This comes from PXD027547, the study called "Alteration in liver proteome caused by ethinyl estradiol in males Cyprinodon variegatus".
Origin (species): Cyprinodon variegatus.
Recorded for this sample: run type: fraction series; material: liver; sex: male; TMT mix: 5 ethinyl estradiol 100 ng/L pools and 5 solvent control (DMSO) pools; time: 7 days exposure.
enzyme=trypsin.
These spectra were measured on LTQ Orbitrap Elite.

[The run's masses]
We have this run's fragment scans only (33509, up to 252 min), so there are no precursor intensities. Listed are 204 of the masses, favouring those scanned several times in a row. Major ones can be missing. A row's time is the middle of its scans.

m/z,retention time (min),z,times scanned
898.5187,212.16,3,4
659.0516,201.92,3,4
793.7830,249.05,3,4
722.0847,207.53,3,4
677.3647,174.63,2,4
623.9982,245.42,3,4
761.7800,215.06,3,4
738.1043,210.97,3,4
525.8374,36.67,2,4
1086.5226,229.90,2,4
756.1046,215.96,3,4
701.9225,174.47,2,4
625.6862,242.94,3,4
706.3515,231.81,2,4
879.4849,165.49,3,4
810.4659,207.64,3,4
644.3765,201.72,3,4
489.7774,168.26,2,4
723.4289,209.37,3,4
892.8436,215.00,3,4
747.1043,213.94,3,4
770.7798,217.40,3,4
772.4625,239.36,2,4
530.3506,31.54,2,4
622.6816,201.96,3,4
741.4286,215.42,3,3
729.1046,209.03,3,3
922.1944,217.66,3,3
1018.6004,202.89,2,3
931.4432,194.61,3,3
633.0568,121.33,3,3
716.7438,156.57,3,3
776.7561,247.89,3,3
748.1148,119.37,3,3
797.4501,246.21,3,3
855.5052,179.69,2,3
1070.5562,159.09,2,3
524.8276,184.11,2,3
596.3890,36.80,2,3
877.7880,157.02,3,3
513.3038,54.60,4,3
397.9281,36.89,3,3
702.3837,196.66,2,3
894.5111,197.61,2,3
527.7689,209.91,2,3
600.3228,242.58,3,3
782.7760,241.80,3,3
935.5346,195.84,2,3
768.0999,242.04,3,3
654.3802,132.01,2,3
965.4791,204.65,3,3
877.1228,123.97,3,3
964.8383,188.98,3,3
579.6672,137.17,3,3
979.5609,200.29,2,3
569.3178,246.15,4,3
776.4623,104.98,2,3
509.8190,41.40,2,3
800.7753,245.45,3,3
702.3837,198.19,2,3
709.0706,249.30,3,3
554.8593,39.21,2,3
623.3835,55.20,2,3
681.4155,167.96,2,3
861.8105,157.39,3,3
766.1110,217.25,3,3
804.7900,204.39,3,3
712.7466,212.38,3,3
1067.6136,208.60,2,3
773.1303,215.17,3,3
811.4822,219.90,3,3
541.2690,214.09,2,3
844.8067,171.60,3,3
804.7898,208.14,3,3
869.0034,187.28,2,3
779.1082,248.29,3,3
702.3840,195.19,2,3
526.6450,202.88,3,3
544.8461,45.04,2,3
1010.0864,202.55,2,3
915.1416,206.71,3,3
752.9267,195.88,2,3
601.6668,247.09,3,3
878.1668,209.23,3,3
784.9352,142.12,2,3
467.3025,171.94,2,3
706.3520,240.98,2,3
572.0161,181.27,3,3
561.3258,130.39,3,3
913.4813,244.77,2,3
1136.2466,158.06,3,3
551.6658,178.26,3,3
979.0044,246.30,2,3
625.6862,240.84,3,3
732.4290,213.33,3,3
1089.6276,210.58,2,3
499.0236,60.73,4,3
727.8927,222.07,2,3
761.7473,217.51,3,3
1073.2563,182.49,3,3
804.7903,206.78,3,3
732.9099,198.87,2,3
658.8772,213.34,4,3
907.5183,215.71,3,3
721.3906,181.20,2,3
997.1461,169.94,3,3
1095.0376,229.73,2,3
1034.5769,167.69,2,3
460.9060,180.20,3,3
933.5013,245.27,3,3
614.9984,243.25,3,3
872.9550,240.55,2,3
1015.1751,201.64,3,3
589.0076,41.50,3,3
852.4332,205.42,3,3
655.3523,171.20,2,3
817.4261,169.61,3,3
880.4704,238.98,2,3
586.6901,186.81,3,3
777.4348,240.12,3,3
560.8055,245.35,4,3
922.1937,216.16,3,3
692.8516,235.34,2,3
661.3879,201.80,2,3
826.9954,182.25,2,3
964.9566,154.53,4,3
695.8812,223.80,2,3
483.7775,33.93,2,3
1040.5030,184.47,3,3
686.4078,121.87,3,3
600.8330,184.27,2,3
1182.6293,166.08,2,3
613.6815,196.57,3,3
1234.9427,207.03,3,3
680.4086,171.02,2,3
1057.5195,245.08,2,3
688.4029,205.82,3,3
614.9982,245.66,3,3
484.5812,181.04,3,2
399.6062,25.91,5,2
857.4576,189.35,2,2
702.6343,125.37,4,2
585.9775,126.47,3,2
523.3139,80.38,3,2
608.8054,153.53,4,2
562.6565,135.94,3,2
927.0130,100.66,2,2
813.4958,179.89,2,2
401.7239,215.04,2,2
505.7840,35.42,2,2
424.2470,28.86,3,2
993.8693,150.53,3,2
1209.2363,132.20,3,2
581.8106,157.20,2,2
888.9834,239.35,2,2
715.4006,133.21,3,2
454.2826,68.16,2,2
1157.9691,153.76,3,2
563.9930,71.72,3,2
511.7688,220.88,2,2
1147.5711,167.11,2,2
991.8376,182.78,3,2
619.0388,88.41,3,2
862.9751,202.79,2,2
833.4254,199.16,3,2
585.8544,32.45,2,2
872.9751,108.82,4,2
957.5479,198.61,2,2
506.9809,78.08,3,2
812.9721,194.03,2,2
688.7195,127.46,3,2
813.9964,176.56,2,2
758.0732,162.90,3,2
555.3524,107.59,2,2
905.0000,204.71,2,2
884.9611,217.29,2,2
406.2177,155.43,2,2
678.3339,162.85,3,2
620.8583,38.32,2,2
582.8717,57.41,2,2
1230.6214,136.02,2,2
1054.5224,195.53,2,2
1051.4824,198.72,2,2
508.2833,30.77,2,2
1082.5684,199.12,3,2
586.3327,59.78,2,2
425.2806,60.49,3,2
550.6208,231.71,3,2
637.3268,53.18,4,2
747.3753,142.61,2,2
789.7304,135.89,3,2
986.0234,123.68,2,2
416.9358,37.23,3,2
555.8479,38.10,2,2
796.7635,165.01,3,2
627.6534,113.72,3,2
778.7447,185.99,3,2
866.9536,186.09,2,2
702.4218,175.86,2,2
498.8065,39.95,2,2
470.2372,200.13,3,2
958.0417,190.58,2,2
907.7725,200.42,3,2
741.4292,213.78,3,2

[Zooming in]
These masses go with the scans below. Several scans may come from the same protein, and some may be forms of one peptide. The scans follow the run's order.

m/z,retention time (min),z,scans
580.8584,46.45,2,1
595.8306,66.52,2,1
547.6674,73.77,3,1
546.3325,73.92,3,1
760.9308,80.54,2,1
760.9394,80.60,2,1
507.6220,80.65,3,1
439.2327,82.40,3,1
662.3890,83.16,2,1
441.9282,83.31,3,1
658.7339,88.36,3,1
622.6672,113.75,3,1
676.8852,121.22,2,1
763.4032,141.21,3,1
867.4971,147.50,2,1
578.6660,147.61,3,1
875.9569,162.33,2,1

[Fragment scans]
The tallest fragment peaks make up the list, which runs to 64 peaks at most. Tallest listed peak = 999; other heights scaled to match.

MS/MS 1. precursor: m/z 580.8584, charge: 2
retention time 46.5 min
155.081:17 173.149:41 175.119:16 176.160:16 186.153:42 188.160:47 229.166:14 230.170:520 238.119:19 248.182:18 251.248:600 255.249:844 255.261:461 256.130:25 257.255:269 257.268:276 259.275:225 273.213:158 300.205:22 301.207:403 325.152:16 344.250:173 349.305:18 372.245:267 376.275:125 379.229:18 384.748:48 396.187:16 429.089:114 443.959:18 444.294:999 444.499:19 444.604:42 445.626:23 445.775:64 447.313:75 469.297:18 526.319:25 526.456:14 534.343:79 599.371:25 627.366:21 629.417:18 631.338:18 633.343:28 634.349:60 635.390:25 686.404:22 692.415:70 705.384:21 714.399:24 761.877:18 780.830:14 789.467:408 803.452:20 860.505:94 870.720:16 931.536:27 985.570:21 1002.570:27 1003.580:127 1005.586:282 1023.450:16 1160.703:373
Peak assignments: whole tag 230.170; internal-PGT-18 238.119; internal-PGT 256.130; a1 273.213; b1 301.207; a2 344.250; b2 372.245; y1 376.275; y2 447.313; b3 469.297; b4 526.319; y3 534.343; a5 599.371; b5 627.366; y4 635.390; a6 686.404; y5 692.415; b6 714.399; y6 789.467; y7 860.505; p 1160.703
Leading candidate: [+229.1629]-AAPGTSAK[+229.1629] (0.99)

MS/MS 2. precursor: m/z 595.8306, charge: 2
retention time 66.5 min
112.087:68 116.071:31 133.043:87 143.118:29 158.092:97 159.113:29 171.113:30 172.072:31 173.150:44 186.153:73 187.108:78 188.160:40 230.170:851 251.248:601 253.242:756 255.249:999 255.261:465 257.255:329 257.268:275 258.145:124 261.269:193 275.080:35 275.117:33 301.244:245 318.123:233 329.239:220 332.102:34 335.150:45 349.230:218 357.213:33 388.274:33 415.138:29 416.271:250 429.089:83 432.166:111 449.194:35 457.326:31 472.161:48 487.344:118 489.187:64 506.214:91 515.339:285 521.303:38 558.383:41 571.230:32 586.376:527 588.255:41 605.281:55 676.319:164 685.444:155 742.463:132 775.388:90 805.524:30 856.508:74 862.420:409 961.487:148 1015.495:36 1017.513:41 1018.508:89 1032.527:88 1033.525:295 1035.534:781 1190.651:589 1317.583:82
Peak assignments: immonium R-17 112.087; immonium C(cam) 133.043; y1-17 158.092; whole tag 230.170; internal-SVA 258.145; a1 301.244; y2-17 318.123; b1 329.239; internal-GNC[+57.0215] 332.102; y2 335.150; internal-SVAV 357.213; a2 388.274; b2 416.271; y3-17 432.166; y3 449.194; a3 487.344; y4-17 489.187; y4 506.214; b3 515.339; a4 558.383; b4 586.376; y5-17 588.255; y5 605.281; y6 676.319; b5 685.444; b6 742.463; y7 775.388; b7 856.508; y8 862.420; p 1190.651
Leading candidate: [+229.1629]-VSVAVGNC[+57.0215]R (0.99)

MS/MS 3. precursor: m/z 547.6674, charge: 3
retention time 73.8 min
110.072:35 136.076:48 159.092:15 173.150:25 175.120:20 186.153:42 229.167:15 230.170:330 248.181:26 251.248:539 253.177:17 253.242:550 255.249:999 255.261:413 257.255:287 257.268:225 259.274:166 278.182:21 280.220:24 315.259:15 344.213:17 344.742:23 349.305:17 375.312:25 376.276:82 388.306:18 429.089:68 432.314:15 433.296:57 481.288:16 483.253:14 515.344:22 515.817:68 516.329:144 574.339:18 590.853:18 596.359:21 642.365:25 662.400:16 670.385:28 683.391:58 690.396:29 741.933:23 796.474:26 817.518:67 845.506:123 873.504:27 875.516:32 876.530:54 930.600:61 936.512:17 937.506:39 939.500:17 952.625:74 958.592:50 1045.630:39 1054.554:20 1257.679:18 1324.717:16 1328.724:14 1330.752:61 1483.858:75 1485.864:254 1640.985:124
Peak assignments: immonium Y 136.076; whole tag 230.170; y1 376.276; y2 433.296; y3 596.359; y4 683.391; y5 796.474; a3 817.518; b3 845.506; a4 930.600; b4 958.592; b5 1045.630; y7 1054.554; p 1640.985
Leading candidate: [+229.1629]-K[+229.1629]EELSYGK[+229.1629] (0.90)

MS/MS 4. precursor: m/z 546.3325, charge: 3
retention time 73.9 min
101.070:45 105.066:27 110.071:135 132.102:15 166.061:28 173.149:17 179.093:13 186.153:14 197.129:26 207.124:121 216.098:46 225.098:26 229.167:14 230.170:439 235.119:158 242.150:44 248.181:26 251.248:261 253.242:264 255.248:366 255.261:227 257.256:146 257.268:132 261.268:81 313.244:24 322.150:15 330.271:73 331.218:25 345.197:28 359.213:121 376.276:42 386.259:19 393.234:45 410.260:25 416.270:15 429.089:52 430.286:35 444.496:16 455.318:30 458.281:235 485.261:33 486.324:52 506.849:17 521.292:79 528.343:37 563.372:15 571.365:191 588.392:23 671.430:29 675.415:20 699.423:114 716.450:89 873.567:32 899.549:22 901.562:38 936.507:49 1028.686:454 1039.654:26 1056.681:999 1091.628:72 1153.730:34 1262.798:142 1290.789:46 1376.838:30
Peak assignments: immonium Q 101.070; immonium H 110.071; y1 132.102; whole tag 230.170; y2-18 242.150; internal-PHS 322.150; a1 331.218; b1 359.213; a2 430.286; b2 458.281; b3 571.365; a4 671.430; b4 699.423; a5 1028.686; b5-17 1039.654; b5 1056.681; b6 1153.730; a7 1262.798; b7 1290.789
Leading candidate: [+229.1629]-EVIQK[+229.1629]PHSQL (0.99)

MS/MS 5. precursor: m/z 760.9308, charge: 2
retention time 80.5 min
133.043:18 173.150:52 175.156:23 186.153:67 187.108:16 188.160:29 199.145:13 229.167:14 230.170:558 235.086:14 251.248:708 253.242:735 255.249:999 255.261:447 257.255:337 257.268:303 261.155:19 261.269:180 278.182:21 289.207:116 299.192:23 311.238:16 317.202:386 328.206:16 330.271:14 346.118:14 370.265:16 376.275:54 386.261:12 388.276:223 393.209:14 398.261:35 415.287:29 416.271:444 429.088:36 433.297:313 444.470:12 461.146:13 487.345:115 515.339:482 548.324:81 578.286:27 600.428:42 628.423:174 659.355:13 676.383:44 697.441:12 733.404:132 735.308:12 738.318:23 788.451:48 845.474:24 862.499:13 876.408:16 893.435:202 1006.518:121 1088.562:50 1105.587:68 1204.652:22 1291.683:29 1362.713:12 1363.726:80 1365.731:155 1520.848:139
Peak assignments: immonium C(cam) 133.043; whole tag 230.170; a1 289.207; b1 317.202; internal-C[+57.0215]GQ 346.118; y1 376.275; a2 388.276; b2-18 398.261; y2-18 415.287; b2 416.271; y2 433.297; internal-C[+57.0215]GQD 461.146; a3 487.345; b3 515.339; y3 548.324; a4 600.428; b4 628.423; y4-17 659.355; y4 676.383; y5 733.404; b5 788.451; b6 845.474; y6-17 876.408; y6 893.435; y7 1006.518; b8 1088.562; y8 1105.587; y9 1204.652; p 1520.848
Leading candidate: [+229.1629]-SVVIC[+57.0215]GQDGK[+229.1629] (0.99)

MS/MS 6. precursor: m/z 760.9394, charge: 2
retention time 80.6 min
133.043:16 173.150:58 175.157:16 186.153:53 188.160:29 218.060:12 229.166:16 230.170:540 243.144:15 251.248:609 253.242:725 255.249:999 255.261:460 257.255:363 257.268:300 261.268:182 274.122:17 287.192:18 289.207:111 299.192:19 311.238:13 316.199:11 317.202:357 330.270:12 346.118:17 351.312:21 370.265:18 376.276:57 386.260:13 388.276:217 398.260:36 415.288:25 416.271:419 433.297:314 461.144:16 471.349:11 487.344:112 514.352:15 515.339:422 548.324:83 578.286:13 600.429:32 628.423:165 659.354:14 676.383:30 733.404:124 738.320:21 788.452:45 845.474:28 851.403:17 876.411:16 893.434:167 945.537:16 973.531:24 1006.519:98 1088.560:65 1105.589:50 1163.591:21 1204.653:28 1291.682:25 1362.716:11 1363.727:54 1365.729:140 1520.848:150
Same precursor as scan 5 and at about the same time. The peaks in common include that scan's y2, y3, y4, y5, y6, y7, y8 and y9.
Peak assignments: immonium C(cam) 133.043; whole tag 230.170; a1 289.207; b1 317.202; internal-C[+57.0215]GQ 346.118; y1 376.276; a2 388.276; b2-18 398.260; y2-18 415.288; b2 416.271; y2 433.297; internal-C[+57.0215]GQD 461.144; a3 487.344; b3 515.339; y3 548.324; a4 600.429; b4 628.423; y4-17 659.354; y4 676.383; y5 733.404; b5 788.452; b6 845.474; y6-17 876.411; y6 893.434; a7 945.537; b7 973.531; y7 1006.519; b8 1088.560; y8 1105.589; y9 1204.653; p 1520.848
Leading candidate: [+229.1629]-SVVIC[+57.0215]GQDGK[+229.1629] (0.90)

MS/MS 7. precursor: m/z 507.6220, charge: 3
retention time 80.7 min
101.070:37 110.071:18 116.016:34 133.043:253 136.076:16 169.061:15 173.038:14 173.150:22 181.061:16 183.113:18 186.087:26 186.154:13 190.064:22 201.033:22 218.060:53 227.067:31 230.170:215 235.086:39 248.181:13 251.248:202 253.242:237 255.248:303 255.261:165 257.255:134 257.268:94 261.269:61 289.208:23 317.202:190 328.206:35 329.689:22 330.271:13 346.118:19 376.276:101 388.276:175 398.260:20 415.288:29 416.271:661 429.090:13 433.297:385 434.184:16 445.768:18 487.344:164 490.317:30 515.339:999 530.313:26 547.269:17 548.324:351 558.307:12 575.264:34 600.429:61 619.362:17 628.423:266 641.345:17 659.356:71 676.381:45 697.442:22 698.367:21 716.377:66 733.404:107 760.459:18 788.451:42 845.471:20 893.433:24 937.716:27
Same neutral mass as scan 5, in a different charge state and at about the same time. The peaks in common include scan 5's b5, b6, y1, y2, y3, y4, y5 and y6.
Peak assignments: immonium Q 101.070; immonium C(cam) 133.043; internal-GQ 186.087; internal-C[+57.0215]G-28 190.064; internal-C[+57.0215]G 218.060; whole tag 230.170; a1 289.208; b1 317.202; y4-18^2 329.689; internal-C[+57.0215]GQ 346.118; y1 376.276; a2 388.276; b2-18 398.260; y2-18 415.288; b2 416.271; y2 433.297; a3 487.344; b3 515.339; y3-18 530.313; y3 548.324; a4 600.429; b4 628.423; y4-17 659.356; y4 676.381; y5-17 716.377; y5 733.404; a5 760.459; b5 788.451; b6 845.471; y6 893.433
Leading candidate: [+229.1629]-SVVIC[+57.0215]GQDGK[+229.1629] (0.99)

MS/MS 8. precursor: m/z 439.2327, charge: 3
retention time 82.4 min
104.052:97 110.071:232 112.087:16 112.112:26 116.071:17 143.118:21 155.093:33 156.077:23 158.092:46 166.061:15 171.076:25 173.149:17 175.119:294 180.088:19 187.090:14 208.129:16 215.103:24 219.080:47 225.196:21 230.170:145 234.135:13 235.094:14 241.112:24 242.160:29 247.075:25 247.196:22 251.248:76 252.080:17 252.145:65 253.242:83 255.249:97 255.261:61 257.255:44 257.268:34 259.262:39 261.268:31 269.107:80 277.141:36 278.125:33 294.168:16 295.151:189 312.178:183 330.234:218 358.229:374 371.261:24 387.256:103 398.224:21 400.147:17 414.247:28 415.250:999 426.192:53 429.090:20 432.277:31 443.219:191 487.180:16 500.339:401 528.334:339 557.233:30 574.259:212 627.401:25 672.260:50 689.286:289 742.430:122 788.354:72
Peak assignments: immonium M 104.052; immonium H 110.071; immonium R-17 112.087; y1-17 158.092; y1 175.119; internal-VD 215.103; internal-DM-28 219.080; whole tag 230.170; internal-MH-28 241.112; internal-DM 247.075; internal-MH 269.107; y2-18 294.168; y2-17 295.151; y2 312.178; a1 330.234; b1 358.229; a2 387.256; b2-17 398.224; internal-MMH 400.147; b2 415.250; y3-17 426.192; y3 443.219; a3 500.339; b3 528.334; y4-17 557.233; y4 574.259; b4 627.401; y5-17 672.260; y5 689.286; b5 742.430; y6 788.354
Leading candidate: [+229.1629]-QGIVDMMHR (0.99)

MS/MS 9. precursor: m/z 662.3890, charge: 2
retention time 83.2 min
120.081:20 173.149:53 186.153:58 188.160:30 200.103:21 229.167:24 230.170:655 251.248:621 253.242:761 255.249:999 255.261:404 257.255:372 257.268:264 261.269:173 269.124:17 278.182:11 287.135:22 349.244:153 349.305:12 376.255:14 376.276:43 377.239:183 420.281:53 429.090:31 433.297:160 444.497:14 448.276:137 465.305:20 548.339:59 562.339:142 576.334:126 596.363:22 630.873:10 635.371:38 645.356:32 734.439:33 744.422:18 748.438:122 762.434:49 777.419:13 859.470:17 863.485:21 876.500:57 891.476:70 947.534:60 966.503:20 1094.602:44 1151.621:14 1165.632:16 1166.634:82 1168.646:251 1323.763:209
Peak assignments: immonium F 120.081; whole tag 230.170; internal-AQS-18 269.124; internal-AQS 287.135; a1 349.244; y1 376.276; b1 377.239; a2 420.281; y2 433.297; b2 448.276; a3 548.339; y3 562.339; b3 576.334; b4-18 645.356; a5 734.439; b5-18 744.422; y5 748.438; b5 762.434; y6-17 859.470; a6 863.485; y6 876.500; b6 891.476; y7 947.534; p 1323.763
Leading candidate: [+229.1629]-FAQSVEGK[+229.1629] (0.99)

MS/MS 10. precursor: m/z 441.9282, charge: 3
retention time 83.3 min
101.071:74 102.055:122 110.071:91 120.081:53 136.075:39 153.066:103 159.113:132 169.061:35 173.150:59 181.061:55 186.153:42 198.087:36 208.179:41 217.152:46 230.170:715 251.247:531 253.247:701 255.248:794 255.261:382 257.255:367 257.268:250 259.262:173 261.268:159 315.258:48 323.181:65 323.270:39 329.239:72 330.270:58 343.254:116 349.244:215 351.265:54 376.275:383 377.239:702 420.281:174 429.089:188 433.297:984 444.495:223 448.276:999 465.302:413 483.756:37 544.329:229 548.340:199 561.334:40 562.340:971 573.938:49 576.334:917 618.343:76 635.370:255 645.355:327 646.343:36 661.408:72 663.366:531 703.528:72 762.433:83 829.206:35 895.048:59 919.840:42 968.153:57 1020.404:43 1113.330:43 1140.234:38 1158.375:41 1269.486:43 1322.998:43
Same neutral mass as scan 9, in a different charge state and at about the same time. Recurring here: that scan's b1, b2, b3, b5, y1, y2 and y3.
Peak assignments: immonium Q 101.071; immonium E 102.055; immonium F 120.081; y2^2 217.152; whole tag 230.170; a1 349.244; y1 376.275; b1 377.239; a2 420.281; y2 433.297; b2 448.276; y3-18 544.329; a3 548.340; y3 562.340; b3 576.334; a4 635.370; b4-18 645.355; b4-17 646.343; y4 661.408; b4 663.366; b5 762.433
Leading candidate: [+229.1629]-FAQSVEGK[+229.1629] (0.99)

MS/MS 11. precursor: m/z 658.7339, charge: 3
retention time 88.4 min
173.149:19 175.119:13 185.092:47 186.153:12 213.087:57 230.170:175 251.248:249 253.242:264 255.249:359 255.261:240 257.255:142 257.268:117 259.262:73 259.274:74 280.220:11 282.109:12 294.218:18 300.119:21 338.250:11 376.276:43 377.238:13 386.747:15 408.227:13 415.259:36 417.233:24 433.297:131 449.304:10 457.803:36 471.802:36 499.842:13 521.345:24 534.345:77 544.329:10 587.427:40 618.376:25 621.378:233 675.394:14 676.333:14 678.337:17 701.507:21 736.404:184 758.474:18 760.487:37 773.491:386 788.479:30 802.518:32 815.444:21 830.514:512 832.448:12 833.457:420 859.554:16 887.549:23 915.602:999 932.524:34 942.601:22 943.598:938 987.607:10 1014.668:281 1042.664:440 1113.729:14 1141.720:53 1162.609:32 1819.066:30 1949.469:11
Peak assignments: internal-PD-28 185.092; internal-PD 213.087; whole tag 230.170; internal-PDS-18 282.109; b1^2 294.218; internal-PDS 300.119; y1 376.276; y6-18^2 408.227; y6^2 417.233; y2 433.297; y3 534.345; b1 587.427; y4 621.378; y5 736.404; b3 773.491; a4 802.518; y6-18 815.444; b4 830.514; y6 833.457; a5 915.602; y7 932.524; b5 943.598; a6 1014.668; b6 1042.664
Leading candidate: [+229.1629]-K[+229.1629]ADGLVVPDSTGK[+229.1629] (0.99)

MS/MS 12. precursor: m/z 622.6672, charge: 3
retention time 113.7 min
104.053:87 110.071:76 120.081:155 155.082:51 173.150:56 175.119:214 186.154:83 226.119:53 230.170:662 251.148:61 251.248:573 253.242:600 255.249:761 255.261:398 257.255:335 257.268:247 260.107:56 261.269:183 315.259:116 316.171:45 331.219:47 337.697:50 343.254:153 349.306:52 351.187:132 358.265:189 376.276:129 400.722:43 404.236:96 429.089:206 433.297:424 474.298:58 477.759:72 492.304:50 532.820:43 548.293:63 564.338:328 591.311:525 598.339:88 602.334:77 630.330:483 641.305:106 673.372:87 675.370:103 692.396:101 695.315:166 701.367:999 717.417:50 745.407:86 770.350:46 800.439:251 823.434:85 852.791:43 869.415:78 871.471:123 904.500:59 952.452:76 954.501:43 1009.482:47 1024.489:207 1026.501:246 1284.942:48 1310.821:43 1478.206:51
Peak assignments: immonium M 104.053; whole tag 230.170; y1-18 358.265; y1 376.276; b2 404.236; y2 433.297; y3 564.338; a4 602.334; b4 630.330; a5 673.372; y4-17 675.370; y4 692.396; b5 701.367; b6 800.439; y5 823.434; b7 871.471; b8-18 954.501
Leading candidate: [+229.1629]-SSPEAVATAMQMGK[+229.1629] (0.99)

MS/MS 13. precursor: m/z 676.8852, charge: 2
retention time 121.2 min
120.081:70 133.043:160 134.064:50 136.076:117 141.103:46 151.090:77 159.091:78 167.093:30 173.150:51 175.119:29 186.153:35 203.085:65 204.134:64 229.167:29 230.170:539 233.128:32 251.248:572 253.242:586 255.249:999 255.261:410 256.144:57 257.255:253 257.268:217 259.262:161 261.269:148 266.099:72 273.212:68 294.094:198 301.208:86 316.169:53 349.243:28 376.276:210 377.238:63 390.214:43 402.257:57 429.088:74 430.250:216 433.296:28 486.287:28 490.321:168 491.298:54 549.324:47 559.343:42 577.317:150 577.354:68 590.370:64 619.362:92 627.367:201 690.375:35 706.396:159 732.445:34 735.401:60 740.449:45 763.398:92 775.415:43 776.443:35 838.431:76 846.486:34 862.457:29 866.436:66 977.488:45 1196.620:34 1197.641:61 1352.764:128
Peak assignments: immonium F 120.081; immonium W 159.091; whole tag 230.170; a1 273.212; b1 301.208; y1 376.276; a2 402.257; b2 430.250; y2 491.298; a3 549.324; b3 577.317; y3 590.370; a4 735.401; b4 763.398; y4 776.443; b5 862.457; b6 977.488; p 1352.764
Leading candidate: [+229.1629]-AEFWVDK[+229.1629] (0.98)

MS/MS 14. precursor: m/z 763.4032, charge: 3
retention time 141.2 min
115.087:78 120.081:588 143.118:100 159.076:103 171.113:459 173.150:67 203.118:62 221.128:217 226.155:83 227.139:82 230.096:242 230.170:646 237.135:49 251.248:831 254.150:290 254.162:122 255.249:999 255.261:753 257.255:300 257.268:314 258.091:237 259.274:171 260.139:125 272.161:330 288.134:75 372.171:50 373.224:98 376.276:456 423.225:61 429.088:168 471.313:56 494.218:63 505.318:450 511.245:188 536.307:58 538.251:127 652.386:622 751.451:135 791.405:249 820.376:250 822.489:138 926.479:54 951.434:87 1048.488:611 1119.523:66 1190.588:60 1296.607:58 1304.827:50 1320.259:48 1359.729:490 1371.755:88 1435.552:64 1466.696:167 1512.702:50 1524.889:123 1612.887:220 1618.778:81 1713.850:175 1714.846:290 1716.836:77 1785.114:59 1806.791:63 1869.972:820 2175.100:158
Peak assignments: immonium F 120.081; a2 143.118; b2 171.113; whole tag 230.170; b3-18 254.150; b3 272.161; y1 376.276; internal-PPDL 423.225; y2 505.318; internal-PC[+57.0215]PR 511.245; internal-PPDLD 538.251; y3 652.386; y4 751.451; y5 822.489; y14-18^2 926.479; y10 1359.729; b13 1466.696; y12 1612.887; b15-18 1618.778; y14 1869.972; y17 2175.100
Leading candidate: IGTFPC[+57.0215]PRPPDLDAVFEK[+229.1629] (0.99)

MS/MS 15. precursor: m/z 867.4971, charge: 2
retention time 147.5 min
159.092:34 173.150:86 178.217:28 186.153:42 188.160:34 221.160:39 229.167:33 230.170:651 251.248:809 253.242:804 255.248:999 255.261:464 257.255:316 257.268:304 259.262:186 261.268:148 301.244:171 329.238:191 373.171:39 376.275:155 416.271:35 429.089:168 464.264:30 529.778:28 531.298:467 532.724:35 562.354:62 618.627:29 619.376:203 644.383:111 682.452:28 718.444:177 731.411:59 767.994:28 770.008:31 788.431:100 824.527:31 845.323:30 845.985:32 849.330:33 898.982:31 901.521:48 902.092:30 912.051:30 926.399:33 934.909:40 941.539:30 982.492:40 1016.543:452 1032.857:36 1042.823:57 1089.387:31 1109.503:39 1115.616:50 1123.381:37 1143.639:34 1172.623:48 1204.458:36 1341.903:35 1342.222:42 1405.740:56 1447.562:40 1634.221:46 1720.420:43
Peak assignments: immonium W 159.092; whole tag 230.170; a1 301.244; b1 329.238; internal-DLSG 373.171; y1 376.275; b2 416.271; b3 531.298; y2 562.354; y3 619.376; b4 644.383; y4 718.444; b5 731.411; b6 788.431; b7 901.521; b8 1016.543; b9 1115.616; b10 1172.623; y11 1405.740
Leading candidate: [+229.1629]-VSDLSGLDVGWK[+229.1629] (0.99)

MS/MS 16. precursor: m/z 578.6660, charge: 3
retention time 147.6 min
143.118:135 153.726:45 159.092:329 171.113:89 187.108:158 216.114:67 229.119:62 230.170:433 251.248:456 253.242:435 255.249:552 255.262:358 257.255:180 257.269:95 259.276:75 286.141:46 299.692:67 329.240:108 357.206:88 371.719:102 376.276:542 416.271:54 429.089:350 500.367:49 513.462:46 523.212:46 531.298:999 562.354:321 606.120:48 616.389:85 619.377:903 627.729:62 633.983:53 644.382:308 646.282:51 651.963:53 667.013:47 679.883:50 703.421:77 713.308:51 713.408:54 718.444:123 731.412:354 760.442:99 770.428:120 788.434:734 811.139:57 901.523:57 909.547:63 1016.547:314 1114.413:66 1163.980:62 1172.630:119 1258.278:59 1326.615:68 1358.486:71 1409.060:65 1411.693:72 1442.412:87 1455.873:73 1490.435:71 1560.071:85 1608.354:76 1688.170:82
The same neutral mass as scan 15, in a different charge state and at about the same time. The peaks in common include that scan's b6, b7, b8, b10, y1, y2, y3 and y4.
Peak assignments: internal-GL-28 143.118; immonium W 159.092; internal-GL 171.113; internal-DL 229.119; whole tag 230.170; internal-GLD 286.141; b1 329.240; y1 376.276; b2 416.271; b3 531.298; y2 562.354; a4 616.389; y3 619.377; b4 644.382; a5 703.421; b5-18 713.408; y4 718.444; b5 731.412; a6 760.442; b6-18 770.428; b6 788.434; b7 901.523; b8 1016.547; b10 1172.630
Leading candidate: [+229.1629]-VSDLSGLDVGWK[+229.1629] (0.99)

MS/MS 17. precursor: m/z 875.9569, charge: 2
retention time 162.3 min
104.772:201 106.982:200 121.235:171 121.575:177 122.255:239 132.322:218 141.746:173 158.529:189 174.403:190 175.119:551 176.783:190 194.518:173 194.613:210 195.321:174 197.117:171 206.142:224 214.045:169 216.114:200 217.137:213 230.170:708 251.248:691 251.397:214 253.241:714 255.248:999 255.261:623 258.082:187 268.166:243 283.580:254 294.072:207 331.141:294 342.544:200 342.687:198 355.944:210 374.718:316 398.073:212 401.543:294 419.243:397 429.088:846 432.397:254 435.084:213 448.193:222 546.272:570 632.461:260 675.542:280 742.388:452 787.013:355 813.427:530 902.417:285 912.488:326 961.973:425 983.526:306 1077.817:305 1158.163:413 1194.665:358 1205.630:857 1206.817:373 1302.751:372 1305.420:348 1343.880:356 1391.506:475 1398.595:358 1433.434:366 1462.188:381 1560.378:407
Peak assignments: y1 175.119; whole tag 230.170; y3 419.243; b3 546.272; b5 742.388; b6 813.427; b7 912.488; b8 983.526; y11 1205.630
Leading candidate: [+229.1629]-SNDPVAVAFSDMLR (0.99)

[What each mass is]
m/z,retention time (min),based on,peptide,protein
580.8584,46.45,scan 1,[+229.1629]-AAPGTSAK[+229.1629],E3 SUMO-protein ligase RanBP2 (A0A3Q2FYK8)
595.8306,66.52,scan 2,[+229.1629]-VSVAVGNC[+57.0215]R,Peroxisomal bifunctional enzyme (A0A3Q2CEX9)
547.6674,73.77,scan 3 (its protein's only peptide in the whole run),[+229.1629]-K[+229.1629]EELSYGK[+229.1629],Hepsin (A0A3Q2EIU9) (rests on one peptide)
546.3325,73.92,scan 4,[+229.1629]-EVIQK[+229.1629]PHSQL,Peroxisomal bifunctional enzyme (A0A3Q2CEX9)
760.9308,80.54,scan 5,[+229.1629]-SVVIC[+57.0215]GQDGK[+229.1629],Peroxisomal bifunctional enzyme (A0A3Q2CEX9)
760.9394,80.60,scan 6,[+229.1629]-SVVIC[+57.0215]GQDGK[+229.1629],Peroxisomal bifunctional enzyme (A0A3Q2CEX9)
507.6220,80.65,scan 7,[+229.1629]-SVVIC[+57.0215]GQDGK[+229.1629],Peroxisomal bifunctional enzyme (A0A3Q2CEX9)
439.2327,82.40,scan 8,[+229.1629]-QGIVDMMHR,Peroxisomal bifunctional enzyme (A0A3Q2CEX9)
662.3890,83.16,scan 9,[+229.1629]-FAQSVEGK[+229.1629],Peroxisomal bifunctional enzyme (A0A3Q2CEX9)
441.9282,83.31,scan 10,[+229.1629]-FAQSVEGK[+229.1629],Peroxisomal bifunctional enzyme (A0A3Q2CEX9)
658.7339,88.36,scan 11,[+229.1629]-K[+229.1629]ADGLVVPDSTGK[+229.1629],Peroxisomal bifunctional enzyme (A0A3Q2CEX9)
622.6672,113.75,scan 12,[+229.1629]-SSPEAVATAMQMGK[+229.1629],Peroxisomal bifunctional enzyme (A0A3Q2CEX9)
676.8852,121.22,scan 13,[+229.1629]-AEFWVDK[+229.1629],E3 SUMO-protein ligase RanBP2 (A0A3Q2FYK8)
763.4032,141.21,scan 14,IGTFPC[+57.0215]PRPPDLDAVFEK[+229.1629],Peroxisomal bifunctional enzyme (A0A3Q2CEX9)
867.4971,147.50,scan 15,[+229.1629]-VSDLSGLDVGWK[+229.1629],Peroxisomal bifunctional enzyme (A0A3Q2CEX9)
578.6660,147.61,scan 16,[+229.1629]-VSDLSGLDVGWK[+229.1629],Peroxisomal bifunctional enzyme (A0A3Q2CEX9)
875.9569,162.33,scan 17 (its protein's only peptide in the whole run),[+229.1629]-SNDPVAVAFSDMLR,Tropomodulin 2 (A0A3Q2E431) (rests on one peptide)

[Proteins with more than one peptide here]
- Scans 1 and 13: 2 peptides of E3 SUMO-protein ligase RanBP2 (A0A3Q2FYK8). These scans cover residues 114-120 and 552-559 of its 3248 residues.
- Scans 2, 4, 5, 6, 7, 8, 9, 10, 11, 12, 14, 15 and 16: 9 peptides of Peroxisomal bifunctional enzyme (A0A3Q2CEX9). These scans cover residues 45-53, 62-71, 198-205, 212-229, 462-475, 480-488, 532-543, 546-558 and 724-733 of its 733 residues.